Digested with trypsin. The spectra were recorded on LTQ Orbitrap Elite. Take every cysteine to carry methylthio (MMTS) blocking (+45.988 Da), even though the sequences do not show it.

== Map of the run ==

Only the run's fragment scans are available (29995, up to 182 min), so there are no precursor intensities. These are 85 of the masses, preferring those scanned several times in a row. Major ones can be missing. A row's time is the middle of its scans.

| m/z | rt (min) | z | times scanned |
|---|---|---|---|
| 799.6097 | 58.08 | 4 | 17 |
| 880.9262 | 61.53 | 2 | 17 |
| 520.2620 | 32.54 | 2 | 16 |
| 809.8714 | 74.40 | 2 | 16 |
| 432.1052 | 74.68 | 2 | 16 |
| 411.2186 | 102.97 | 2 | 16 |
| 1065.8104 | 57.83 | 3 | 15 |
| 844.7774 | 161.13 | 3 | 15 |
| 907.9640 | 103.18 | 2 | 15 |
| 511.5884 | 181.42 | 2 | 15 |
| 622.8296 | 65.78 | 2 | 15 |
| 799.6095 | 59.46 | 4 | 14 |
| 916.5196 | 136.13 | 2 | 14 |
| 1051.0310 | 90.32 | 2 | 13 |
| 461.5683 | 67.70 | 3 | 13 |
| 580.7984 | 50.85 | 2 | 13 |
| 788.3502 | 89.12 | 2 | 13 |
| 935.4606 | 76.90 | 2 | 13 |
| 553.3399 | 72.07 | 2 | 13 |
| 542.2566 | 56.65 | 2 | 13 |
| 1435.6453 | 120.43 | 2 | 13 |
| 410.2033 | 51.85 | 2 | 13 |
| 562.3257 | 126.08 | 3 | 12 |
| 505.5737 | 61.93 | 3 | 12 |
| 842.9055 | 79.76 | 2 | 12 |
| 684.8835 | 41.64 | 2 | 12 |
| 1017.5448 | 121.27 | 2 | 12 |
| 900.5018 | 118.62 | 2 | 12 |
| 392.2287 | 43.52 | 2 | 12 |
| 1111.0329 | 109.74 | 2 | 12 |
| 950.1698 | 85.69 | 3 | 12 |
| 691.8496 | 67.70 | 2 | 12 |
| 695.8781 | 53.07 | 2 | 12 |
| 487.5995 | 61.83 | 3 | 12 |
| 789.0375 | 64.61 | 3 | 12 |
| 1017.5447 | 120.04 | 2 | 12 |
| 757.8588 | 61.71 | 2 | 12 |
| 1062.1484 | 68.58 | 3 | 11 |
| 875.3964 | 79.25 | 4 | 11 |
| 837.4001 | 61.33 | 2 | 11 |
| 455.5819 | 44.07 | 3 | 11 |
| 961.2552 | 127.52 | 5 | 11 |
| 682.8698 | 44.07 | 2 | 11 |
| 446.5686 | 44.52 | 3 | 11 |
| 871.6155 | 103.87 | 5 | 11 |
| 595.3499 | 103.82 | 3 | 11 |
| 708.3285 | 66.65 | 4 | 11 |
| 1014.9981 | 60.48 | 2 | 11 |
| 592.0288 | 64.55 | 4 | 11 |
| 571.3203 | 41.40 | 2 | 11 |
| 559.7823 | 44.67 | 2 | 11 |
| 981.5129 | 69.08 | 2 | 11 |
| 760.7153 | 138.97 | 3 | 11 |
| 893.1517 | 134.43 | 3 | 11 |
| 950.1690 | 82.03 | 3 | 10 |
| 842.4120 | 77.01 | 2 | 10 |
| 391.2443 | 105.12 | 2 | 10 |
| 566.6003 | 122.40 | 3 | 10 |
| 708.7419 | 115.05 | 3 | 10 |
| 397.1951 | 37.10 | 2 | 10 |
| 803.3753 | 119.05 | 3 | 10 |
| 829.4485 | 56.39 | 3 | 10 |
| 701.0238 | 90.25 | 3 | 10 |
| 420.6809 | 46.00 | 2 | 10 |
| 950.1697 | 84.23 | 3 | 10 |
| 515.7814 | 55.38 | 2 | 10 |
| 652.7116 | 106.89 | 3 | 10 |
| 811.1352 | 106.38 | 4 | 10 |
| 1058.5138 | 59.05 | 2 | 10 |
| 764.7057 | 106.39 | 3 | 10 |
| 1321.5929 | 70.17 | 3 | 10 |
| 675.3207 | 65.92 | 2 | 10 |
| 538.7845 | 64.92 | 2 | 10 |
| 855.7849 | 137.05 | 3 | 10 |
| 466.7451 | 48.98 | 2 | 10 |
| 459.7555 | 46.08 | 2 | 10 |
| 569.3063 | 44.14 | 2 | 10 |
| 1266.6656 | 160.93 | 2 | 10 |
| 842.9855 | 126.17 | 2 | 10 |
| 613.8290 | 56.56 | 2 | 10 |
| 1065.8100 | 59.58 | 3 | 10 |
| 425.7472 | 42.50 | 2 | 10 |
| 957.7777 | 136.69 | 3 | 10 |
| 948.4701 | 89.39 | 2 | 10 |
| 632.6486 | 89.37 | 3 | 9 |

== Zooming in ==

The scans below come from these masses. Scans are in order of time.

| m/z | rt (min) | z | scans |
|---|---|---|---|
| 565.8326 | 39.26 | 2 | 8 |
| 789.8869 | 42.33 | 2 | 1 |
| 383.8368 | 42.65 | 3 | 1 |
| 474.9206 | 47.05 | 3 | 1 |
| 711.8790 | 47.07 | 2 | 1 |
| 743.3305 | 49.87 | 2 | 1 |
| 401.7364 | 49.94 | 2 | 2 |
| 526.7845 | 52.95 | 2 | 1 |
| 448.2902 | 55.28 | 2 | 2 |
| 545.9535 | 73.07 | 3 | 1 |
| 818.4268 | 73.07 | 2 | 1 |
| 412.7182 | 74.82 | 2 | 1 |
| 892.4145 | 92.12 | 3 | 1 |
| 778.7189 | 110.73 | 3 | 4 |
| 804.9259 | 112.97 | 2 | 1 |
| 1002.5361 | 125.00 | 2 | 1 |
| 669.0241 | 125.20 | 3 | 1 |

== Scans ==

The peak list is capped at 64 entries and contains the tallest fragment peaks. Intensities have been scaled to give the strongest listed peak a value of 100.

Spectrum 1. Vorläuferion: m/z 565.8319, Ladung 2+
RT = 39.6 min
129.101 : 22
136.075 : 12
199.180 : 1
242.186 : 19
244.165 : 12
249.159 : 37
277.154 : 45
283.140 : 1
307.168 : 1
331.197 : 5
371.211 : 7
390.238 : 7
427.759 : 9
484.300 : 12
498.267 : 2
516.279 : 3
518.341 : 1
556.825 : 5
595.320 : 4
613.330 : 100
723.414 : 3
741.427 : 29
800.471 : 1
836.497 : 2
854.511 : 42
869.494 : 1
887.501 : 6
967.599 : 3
Fragment annotation:
129.101  y1-H2O
136.075  Imm-Y
244.165  y2
249.159  a2
277.154  b2
307.168  b5-NH3 2+
331.197  y3
427.759  y8 2+
484.300  y9 2+
516.279  b4-NH3
556.825  precursor-H2O 2+
613.330  b5-NH3
800.471  b7
836.497  y8-H2O
854.511  y8
869.494  b8-H2O
887.501  b8
967.599  y9
Best hit: YLQKPGLSPK
Match probability: 70%
Other contenders: -

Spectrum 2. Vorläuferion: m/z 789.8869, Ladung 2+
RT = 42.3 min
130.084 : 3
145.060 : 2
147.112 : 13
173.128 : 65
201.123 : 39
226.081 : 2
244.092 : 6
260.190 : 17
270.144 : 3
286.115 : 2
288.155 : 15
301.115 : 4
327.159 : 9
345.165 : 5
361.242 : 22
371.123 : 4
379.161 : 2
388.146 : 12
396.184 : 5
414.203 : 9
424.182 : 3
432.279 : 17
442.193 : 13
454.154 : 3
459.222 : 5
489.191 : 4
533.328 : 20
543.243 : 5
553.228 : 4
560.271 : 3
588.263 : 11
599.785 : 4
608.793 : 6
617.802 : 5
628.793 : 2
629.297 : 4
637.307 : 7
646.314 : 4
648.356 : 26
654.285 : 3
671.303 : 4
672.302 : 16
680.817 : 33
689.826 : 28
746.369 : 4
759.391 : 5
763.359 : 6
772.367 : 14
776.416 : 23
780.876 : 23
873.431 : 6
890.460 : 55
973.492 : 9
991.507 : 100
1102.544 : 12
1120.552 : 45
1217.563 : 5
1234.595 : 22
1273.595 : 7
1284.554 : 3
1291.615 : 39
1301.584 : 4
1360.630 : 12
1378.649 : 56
Fragment annotation:
145.060  int SG
147.112  y1
173.128  a2
201.123  b2
226.081  int NE-H2O
244.092  int NE
270.144  b3-H2O
288.155  b3
301.115  int GNE
361.242  y3
388.146  int SGNE
432.279  y4
442.193  b5-NH3
459.222  b5
533.328  y5
560.271  a6
588.263  b6
608.793  y11-H2O 2+
617.802  y11 2+
637.307  y12-H2O 2+
646.314  y12 2+
648.356  y6
671.303  b7-H2O
680.817  y13-H2O 2+
689.826  y13 2+
746.369  y14 2+
759.391  y7-NH3
776.416  y7
780.876  precursor-H2O 2+
873.431  y8-NH3
890.460  y8
973.492  y9-H2O
991.507  y9
1102.544  y10-H2O
1120.552  y10
1217.563  y11-NH3
1234.595  y11
1273.595  y12-H2O
1291.615  y12
1360.630  y13-H2O
1378.649  y13
Best hit: SLSGNETNQDTATLK
Match probability: 99%
Other contenders: -

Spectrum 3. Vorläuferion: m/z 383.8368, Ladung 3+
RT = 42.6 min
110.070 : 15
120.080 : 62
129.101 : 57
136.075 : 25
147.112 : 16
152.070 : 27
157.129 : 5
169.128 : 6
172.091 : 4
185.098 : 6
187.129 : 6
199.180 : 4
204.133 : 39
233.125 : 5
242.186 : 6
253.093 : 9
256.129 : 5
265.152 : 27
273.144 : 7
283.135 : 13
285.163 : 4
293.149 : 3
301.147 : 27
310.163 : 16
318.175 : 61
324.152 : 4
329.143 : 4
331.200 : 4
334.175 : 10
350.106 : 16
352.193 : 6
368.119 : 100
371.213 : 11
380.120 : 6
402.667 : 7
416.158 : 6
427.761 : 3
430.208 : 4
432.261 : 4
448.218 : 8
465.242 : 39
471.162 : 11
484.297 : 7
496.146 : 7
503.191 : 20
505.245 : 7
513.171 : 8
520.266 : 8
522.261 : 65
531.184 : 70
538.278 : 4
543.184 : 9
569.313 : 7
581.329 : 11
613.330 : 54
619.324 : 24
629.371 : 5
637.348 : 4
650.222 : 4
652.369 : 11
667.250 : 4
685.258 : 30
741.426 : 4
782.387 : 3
Fragment annotation: no ion series assigned
Best hit: unknown

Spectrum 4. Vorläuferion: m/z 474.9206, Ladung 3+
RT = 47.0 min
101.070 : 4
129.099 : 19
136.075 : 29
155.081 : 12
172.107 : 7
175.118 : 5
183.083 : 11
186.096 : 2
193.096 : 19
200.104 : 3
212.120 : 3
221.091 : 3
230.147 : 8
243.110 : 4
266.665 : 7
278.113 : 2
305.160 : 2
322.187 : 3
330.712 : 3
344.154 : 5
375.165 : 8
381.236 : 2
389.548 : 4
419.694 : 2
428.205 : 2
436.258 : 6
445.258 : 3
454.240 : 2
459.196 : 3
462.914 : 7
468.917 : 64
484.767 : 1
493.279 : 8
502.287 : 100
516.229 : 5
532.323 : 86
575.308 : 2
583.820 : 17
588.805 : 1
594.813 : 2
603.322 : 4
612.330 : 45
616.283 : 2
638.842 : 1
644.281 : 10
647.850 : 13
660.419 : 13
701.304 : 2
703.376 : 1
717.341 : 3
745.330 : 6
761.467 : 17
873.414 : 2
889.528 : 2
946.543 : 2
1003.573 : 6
Fragment annotation:
101.070  a1
136.075  Imm-Y
172.107  a2
175.118  y1
193.096  int GY-CO
200.104  b2
221.091  int GY
230.147  int TK
243.110  int GGQ
266.665  y4 2+
278.113  int GYG
305.160  y2-NH3
322.187  y2
330.712  y5 2+
344.154  int GGQT
381.236  y6 2+
389.548  y10 3+
436.258  y7-H2O 2+
459.196  b5-H2O
468.917  precursor-H2O 3+
493.279  y9-H2O 2+
502.287  y9 2+
532.323  y4
575.308  y10-NH3 2+
583.820  y10 2+
603.322  y11-H2O 2+
612.330  y11 2+
638.842  y12-H2O 2+
644.281  b7-H2O
647.850  y12 2+
660.419  y5
745.330  b8-H2O
761.467  y6
873.414  b9-H2O
889.528  y7
946.543  y8
1003.573  y9
Best hit: QAGYGGQTKPIFR
Match probability: 99%
Other contenders: -

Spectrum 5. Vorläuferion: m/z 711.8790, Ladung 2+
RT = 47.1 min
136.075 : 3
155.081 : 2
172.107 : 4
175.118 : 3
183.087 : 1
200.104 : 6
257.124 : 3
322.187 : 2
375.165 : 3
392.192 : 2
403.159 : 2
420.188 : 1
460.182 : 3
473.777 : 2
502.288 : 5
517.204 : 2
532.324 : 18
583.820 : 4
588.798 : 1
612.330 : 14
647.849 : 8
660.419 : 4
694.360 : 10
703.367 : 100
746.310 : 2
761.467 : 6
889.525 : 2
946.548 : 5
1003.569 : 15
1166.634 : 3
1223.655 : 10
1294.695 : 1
The same neutral mass as scan 4, at another charge and at about the same time. The peaks in common include scan 4's y6, y7, y8, y9, y9 2+, y10 2+, y11 2+ and y12 2+.
Fragment annotation:
136.075  Imm-Y
172.107  a2
175.118  y1
200.104  b2
257.124  b3
322.187  y2
392.192  a4
403.159  b4-NH3
420.188  b4
460.182  b5-NH3
473.777  y8 2+
502.288  y9 2+
517.204  b6-NH3
532.324  y4
583.820  y10 2+
612.330  y11 2+
647.849  y12 2+
660.419  y5
703.367  precursor-NH3 2+
746.310  b8-NH3
761.467  y6
889.525  y7
946.548  y8
1003.569  y9
1166.634  y10
1223.655  y11
1294.695  y12
Best hit: QAGYGGQTKPIFR
Match probability: 99%
Other contenders: -

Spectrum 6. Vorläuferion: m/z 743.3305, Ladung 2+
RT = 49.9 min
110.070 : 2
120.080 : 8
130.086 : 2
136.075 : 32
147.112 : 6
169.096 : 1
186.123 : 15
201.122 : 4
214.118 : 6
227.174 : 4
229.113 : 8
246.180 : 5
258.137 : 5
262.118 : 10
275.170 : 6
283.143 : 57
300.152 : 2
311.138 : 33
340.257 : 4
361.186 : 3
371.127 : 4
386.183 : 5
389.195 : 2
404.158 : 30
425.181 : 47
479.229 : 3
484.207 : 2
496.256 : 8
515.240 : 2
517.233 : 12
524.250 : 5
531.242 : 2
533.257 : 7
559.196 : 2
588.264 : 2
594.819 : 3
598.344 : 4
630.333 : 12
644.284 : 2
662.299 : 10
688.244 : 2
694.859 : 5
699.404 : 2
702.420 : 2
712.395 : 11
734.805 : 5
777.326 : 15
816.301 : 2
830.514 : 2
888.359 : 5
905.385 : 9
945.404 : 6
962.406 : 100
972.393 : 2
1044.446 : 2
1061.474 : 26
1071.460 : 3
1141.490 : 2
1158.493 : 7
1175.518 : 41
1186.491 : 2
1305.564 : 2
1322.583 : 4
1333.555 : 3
Fragment annotation:
120.080  Imm-F
130.086  y1-NH3
136.075  Imm-Y
147.112  y1
186.123  int NV-CO
214.118  int NV
262.118  int FN
275.170  y2
283.143  a2
311.138  b2
361.186  int FNV
425.181  b3
496.256  a4
524.250  b4
531.242  y9 2+
533.257  y4
588.264  y10 2+
644.284  y5-H2O
662.299  y5
777.326  y6
888.359  y7-NH3
905.385  y7
962.406  y8
1044.446  y9-NH3
1061.474  y9
1158.493  y10-NH3
1175.518  y10
1305.564  y11-NH3
1322.583  y11
Best hit: YFNVGQDEEEQK
Match probability: 99%
Other contenders: -

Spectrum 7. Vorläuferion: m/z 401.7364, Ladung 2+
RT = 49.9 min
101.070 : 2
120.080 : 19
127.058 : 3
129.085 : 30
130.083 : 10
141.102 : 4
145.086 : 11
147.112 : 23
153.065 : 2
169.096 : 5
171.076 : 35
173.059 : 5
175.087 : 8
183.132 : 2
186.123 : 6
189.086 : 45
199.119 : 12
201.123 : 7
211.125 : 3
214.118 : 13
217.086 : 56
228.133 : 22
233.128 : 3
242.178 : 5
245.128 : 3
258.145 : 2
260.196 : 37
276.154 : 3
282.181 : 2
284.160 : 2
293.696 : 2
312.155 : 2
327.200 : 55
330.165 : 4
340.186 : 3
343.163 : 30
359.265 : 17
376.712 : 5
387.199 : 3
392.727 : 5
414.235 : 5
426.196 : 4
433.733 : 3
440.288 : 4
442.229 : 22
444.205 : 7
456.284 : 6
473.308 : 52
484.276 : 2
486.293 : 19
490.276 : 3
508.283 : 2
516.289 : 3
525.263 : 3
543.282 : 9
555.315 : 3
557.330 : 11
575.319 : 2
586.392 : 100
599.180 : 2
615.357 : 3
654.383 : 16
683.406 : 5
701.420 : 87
Fragment annotation:
147.112  y1
186.123  int NV-CO
189.086  a2
214.118  int NV
217.086  b2
228.133  int IN
260.196  y2
293.696  y5 2+
312.155  b3-H2O
327.200  int INV
330.165  b3
343.163  int DIN
359.265  y3
392.727  precursor-H2O 2+
426.196  b4-H2O
440.288  int INVL
442.229  int DINV
444.205  b4
456.284  y4-NH3
473.308  y4
525.263  b5-H2O
543.282  b5
586.392  y5
683.406  y6-H2O
701.420  y6
Best hit: TDINVLK
Match probability: 99%
Other contenders: -

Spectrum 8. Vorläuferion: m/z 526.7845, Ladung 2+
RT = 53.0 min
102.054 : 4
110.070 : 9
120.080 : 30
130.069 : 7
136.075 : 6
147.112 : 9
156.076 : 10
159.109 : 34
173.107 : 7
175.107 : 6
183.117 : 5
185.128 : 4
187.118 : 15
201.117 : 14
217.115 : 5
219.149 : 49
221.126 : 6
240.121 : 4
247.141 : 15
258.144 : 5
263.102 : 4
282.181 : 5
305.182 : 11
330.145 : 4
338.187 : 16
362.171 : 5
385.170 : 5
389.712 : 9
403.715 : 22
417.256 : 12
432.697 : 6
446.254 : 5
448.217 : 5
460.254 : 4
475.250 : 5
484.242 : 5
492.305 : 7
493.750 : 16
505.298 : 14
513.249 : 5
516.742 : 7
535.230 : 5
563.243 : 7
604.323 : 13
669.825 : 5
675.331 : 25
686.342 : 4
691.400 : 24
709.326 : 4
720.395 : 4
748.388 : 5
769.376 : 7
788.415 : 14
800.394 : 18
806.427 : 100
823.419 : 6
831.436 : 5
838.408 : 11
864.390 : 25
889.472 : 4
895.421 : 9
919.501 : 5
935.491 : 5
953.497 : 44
Fragment annotation:
120.080  Imm-F
147.112  y1
219.149  a2
247.141  b2
258.144  int SIG
263.102  int FD
305.182  y3
362.171  b3
403.715  y8 2+
505.298  y5
691.400  y7
720.395  a7
748.388  b7
788.415  y8-H2O
806.427  y8
935.491  y9-H2O
953.497  y9
Best hit: VFDSVSIGTK
Match probability: 95%
Other contenders: -

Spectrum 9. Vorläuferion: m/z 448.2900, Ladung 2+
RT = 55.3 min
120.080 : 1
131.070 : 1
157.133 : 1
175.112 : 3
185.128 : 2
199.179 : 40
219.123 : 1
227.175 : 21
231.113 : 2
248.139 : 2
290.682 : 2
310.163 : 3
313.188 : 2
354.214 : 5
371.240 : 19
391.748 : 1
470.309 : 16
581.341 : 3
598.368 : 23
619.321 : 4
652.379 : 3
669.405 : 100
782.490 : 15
Fragment annotation:
157.133  int LA-CO
185.128  int LA
199.179  a2
227.175  b2
313.188  int LAQ
354.214  y3-NH3
371.240  y3
391.748  y7 2+
470.309  y4
581.341  y5-NH3
598.368  y5
652.379  y6-NH3
669.405  y6
782.490  y7
Best hit: LLAQVPVR
Match probability: 99%
Other contenders: -

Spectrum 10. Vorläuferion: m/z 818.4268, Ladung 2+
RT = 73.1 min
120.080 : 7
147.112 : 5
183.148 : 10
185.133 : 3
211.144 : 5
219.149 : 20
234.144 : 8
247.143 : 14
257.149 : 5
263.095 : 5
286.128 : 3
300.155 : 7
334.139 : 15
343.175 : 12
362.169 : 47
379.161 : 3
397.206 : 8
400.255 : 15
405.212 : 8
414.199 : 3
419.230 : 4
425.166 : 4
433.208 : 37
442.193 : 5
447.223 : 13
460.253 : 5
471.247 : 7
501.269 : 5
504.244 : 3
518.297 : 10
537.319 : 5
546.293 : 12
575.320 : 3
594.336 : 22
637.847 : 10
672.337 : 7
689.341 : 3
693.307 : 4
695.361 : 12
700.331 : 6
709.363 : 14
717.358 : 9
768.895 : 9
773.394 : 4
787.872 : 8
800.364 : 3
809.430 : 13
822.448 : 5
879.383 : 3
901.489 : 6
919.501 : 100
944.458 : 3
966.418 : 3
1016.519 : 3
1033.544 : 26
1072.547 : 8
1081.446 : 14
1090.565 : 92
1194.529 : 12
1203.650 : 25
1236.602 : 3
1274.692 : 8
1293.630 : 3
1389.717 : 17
Fragment annotation:
120.080  Imm-F
147.112  y1
183.148  int PI-CO
211.144  int PI
219.149  a2
247.143  b2
300.155  int DAL
334.139  int FDA
362.169  b3
400.255  y4
405.212  a4
433.208  b4
447.223  int FDAL
460.253  y9 2+
518.297  a5
537.319  y5
546.293  b5
594.336  y6
637.847  y13 2+
695.361  y14 2+
700.331  b7-NH3
709.363  y7
717.358  b7
768.895  y15 2+
809.430  precursor-H2O 2+
822.448  y8
901.489  y9-H2O
919.501  y9
1016.519  y10-NH3
1033.544  y10
1072.547  y11-H2O
1090.565  y11
1203.650  y12
1236.602  b12
1274.692  y13
1293.630  b13
1389.717  y14
Best hit: VFDALGNPIDGHGPVK
Match probability: 99%
Other contenders: -

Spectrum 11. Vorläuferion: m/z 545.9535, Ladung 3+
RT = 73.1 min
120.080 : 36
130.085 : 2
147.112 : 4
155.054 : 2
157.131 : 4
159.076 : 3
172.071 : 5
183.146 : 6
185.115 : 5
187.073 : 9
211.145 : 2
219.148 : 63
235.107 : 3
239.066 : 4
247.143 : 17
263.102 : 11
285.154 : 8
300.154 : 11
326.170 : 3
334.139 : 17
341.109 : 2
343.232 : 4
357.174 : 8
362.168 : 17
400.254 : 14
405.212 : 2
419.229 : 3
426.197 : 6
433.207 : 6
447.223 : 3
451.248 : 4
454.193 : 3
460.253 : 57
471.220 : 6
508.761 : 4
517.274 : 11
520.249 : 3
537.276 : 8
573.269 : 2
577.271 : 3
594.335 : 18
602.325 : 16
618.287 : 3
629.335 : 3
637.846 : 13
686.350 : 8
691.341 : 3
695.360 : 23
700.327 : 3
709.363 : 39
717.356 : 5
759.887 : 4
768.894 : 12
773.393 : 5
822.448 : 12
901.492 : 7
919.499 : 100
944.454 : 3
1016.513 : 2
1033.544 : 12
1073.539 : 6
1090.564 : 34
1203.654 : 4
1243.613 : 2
Same neutral mass as scan 10, at another charge and at about the same time. The peaks in common include that scan's y9, y9 2+, y10, y11, y12, y13 2+, y14 2+ and y15 2+.
Fragment annotation:
120.080  Imm-F
130.085  y1-NH3
147.112  y1
159.076  int DA-CO
172.071  int GN
187.073  int DA
211.145  int PI
219.148  a2
235.107  int FD-CO
247.143  b2
263.102  int FD
285.154  int LGN
300.154  int DAL
326.170  int PID
334.139  int FDA
343.232  y3
357.174  int DALG
362.168  b3
400.254  y4
405.212  a4
433.207  b4
447.223  int FDAL
451.248  y9-H2O 2+
460.253  y9 2+
508.761  y10-NH3 2+
517.274  y10 2+
520.249  int PIDGH
537.276  y11-NH3 2+
577.271  int PIDGHG
594.335  y6
602.325  y12 2+
629.335  y13-NH3 2+
637.846  y13 2+
686.350  y14-H2O 2+
695.360  y14 2+
700.327  b7-NH3
709.363  y7
717.356  b7
759.887  y15-H2O 2+
768.894  y15 2+
822.448  y8
901.492  y9-H2O
919.499  y9
1016.513  y10-NH3
1033.544  y10
1073.539  y11-NH3
1090.564  y11
1203.654  y12
Best hit: VFDALGNPIDGHGPVK
Match probability: 99%
Other contenders: -

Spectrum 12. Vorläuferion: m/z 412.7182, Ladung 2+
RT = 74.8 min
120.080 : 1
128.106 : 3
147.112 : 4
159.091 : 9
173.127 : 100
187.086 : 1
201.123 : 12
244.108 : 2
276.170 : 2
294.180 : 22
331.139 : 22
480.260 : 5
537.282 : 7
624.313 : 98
Fragment annotation:
120.080  Imm-F
147.112  y1
159.091  Imm-W
173.127  a2
201.123  b2
244.108  int GW
276.170  y2-H2O
294.180  y2
331.139  int SGW
480.260  y3
537.282  y4
624.313  y5
Best hit: SISGWFK
Match probability: 50%
Other contenders: SLSGWFK 50%

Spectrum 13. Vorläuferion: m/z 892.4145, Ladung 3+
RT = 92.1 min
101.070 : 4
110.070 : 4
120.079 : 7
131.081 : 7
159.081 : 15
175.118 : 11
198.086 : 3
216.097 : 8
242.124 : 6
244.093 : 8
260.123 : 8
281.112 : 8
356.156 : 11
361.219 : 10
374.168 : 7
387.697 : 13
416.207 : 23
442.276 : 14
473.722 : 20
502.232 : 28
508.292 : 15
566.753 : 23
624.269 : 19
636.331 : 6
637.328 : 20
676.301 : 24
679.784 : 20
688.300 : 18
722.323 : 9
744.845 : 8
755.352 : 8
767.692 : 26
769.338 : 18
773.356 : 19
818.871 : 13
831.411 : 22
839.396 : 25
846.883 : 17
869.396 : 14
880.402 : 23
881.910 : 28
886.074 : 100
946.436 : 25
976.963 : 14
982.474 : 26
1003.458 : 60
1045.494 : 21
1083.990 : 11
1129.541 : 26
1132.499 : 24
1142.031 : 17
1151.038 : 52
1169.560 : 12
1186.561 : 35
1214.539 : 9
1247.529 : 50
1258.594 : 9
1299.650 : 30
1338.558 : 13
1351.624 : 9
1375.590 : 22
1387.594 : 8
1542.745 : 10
Fragment annotation:
101.070  Imm-Q
110.070  Imm-H
120.079  Imm-F
131.081  a2
175.118  y1
198.086  int TN-H2O
216.097  int TN
244.093  int QD
260.123  b3
356.156  b4-H2O
361.219  y3
374.168  b4
387.697  y6 2+
416.207  y7 2+
473.722  y8 2+
502.232  y9 2+
508.292  y4
566.753  y10 2+
624.269  y11 2+
637.328  y5
679.784  y12-NH3 2+
688.300  y12 2+
722.323  b7
744.845  y13 2+
773.356  y14 2+
831.411  y7
839.396  y22 3+
846.883  y15 2+
869.396  b8
886.074  precursor-H2O 3+
946.436  y8
976.963  y17 2+
982.474  b9
1003.458  y9
1045.494  y18 2+
1083.990  b20 2+
1129.541  b10
1132.499  y10
1142.031  y20-H2O 2+
1151.038  y20 2+
1186.561  b11
1247.529  y11
1258.594  y22 2+
1299.650  b12
1375.590  y12
1542.745  b14
Best hit: SATNPNHFLFGLQDEGN[Deamidated]GHEFSVR selected as M+1
Match probability: 90%
Other contenders: -

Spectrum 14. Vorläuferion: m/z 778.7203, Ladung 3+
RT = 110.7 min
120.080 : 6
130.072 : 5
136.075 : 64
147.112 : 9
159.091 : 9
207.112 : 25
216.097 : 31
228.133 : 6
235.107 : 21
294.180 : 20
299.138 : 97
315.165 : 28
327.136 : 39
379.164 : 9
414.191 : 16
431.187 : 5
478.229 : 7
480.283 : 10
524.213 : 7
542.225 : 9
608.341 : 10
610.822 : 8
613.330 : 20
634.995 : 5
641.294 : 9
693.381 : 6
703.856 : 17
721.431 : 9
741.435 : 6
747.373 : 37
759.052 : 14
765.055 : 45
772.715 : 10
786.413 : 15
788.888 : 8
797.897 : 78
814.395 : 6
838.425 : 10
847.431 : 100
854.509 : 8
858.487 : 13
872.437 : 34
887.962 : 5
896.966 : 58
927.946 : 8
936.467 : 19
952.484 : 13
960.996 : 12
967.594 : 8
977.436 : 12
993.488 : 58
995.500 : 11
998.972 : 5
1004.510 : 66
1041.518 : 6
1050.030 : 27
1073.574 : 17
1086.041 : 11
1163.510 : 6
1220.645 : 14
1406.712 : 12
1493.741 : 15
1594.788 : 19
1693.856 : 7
Fragment annotation:
120.080  Imm-F
147.112  y1
159.091  Imm-W
207.112  a2
235.107  b2
772.715  precursor-NH3 3+
786.413  y13 2+
872.437  y15 2+
927.946  y16-NH3 2+
936.467  y16 2+
993.488  y17 2+
1041.518  y18-NH3 2+
1050.030  y18 2+
Best hit: SFINQGDWGNREDLINDLVK selected as M+1
Match probability: 90%
Other contenders: -

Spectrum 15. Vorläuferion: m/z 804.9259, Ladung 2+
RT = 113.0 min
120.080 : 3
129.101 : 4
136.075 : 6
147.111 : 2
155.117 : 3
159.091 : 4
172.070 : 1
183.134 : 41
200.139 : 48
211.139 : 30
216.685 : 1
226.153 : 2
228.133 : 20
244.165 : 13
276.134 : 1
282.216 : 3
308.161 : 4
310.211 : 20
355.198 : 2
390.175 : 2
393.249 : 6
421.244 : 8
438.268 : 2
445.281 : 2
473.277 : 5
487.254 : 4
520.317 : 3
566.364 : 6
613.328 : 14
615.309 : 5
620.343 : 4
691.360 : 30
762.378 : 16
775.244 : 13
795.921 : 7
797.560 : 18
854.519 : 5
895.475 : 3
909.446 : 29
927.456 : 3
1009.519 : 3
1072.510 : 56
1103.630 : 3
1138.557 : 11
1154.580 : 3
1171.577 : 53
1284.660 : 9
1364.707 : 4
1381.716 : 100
Fragment annotation:
120.080  Imm-F
129.101  y1-H2O
136.075  Imm-Y
147.111  y1
200.139  a2
226.153  y2-H2O
228.133  b2
244.165  y2
276.134  int FQ
308.161  b3-NH3
310.211  int VPI
355.198  y3-H2O
390.175  int FQN
421.244  b4-NH3
438.268  b4
473.277  int PIVY
487.254  y4
520.317  b5-NH3
615.309  y5
620.343  int PIVYF
691.360  y11 2+
762.378  y6
795.921  precursor-H2O 2+
909.446  y7
1072.510  y8
1171.577  y9
1284.660  y10
1381.716  y11
Best hit: QVPIVYFFQNEPK
Match probability: 99%
Other contenders: -

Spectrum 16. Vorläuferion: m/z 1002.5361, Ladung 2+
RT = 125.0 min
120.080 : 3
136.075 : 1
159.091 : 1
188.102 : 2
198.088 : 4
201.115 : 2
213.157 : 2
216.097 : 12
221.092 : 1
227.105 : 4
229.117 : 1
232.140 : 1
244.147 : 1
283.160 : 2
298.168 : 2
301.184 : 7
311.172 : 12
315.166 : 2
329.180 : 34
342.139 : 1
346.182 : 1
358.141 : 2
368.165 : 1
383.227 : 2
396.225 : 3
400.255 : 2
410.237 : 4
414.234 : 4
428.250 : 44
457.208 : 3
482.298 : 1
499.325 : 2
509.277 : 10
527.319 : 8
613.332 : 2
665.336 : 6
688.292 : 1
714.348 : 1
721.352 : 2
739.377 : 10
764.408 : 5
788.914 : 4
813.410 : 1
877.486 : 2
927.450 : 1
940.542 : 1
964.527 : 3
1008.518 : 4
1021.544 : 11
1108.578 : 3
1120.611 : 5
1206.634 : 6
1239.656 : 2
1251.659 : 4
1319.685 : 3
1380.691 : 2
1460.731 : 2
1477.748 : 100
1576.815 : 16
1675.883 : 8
Fragment annotation:
136.075  Imm-Y
188.102  a2
198.088  b2-H2O
216.097  b2
232.140  y2
301.184  a3
311.172  b3-H2O
329.180  b3
346.182  y3
358.141  int PEM
400.255  a4
410.237  b4-H2O
428.250  b4
457.208  int VPEM
499.325  a5
527.319  b5
665.336  y6
739.377  y14 2+
764.408  y7
788.914  y15 2+
877.486  y8
964.527  y9
1021.544  y10
1120.611  y11
1251.659  y12
1380.691  y13
1460.731  y14-NH3
1477.748  y14
1576.815  y15
1675.883  y16
Best hit: NTIVVPEMVGSIVGVYNGR
Match probability: 99%
Other contenders: -

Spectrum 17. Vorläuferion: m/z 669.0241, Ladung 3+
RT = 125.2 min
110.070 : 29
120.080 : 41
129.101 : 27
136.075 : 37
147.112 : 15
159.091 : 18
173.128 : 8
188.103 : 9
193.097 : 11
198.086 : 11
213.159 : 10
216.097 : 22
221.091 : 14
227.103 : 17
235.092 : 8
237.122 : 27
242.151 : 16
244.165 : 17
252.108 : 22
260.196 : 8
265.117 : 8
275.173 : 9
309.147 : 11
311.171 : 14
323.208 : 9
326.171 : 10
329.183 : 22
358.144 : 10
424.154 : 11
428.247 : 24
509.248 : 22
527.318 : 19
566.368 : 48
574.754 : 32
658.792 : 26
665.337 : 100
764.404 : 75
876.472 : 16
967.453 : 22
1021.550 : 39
Fragment annotation:
136.075  Imm-Y
188.103  a2
198.086  b2-H2O
213.159  int IV
216.097  b2
227.103  int PE
311.171  b3-H2O
326.171  int VPE
329.183  b3
358.144  int PEM
428.247  b4
509.248  y4
527.318  b5
665.337  y6
764.404  y7
1021.550  y10
Best hit: NTIVVPEMVGSIVGVYNGR selected as M+1
Match probability: 90%
Other contenders: -

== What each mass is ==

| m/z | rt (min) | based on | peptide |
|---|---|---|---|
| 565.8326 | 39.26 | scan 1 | YLQKPGLSPK (uncertain) |
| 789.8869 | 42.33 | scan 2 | SLSGNETNQDTATLK |
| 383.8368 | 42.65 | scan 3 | unlabelled |
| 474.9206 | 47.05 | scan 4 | QAGYGGQTKPIFR |
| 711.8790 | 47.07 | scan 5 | QAGYGGQTKPIFR |
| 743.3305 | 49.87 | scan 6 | YFNVGQDEEEQK |
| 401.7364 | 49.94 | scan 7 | TDINVLK |
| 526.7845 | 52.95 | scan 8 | VFDSVSIGTK |
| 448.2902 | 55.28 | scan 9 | LLAQVPVR |
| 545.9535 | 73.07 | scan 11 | VFDALGNPIDGHGPVK |
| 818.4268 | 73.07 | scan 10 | VFDALGNPIDGHGPVK |
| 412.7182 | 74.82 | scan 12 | SISGWFK (I or L uncertain) |
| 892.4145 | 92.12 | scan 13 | SATNPNHFLFGLQDEGN[Deamidated]GHEFSVR selected as M+1 |
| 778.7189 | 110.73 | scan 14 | SFINQGDWGNREDLINDLVK selected as M+1 |
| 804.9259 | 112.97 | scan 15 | QVPIVYFFQNEPK |
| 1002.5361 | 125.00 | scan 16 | NTIVVPEMVGSIVGVYNGR |
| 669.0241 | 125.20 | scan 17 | NTIVVPEMVGSIVGVYNGR selected as M+1 |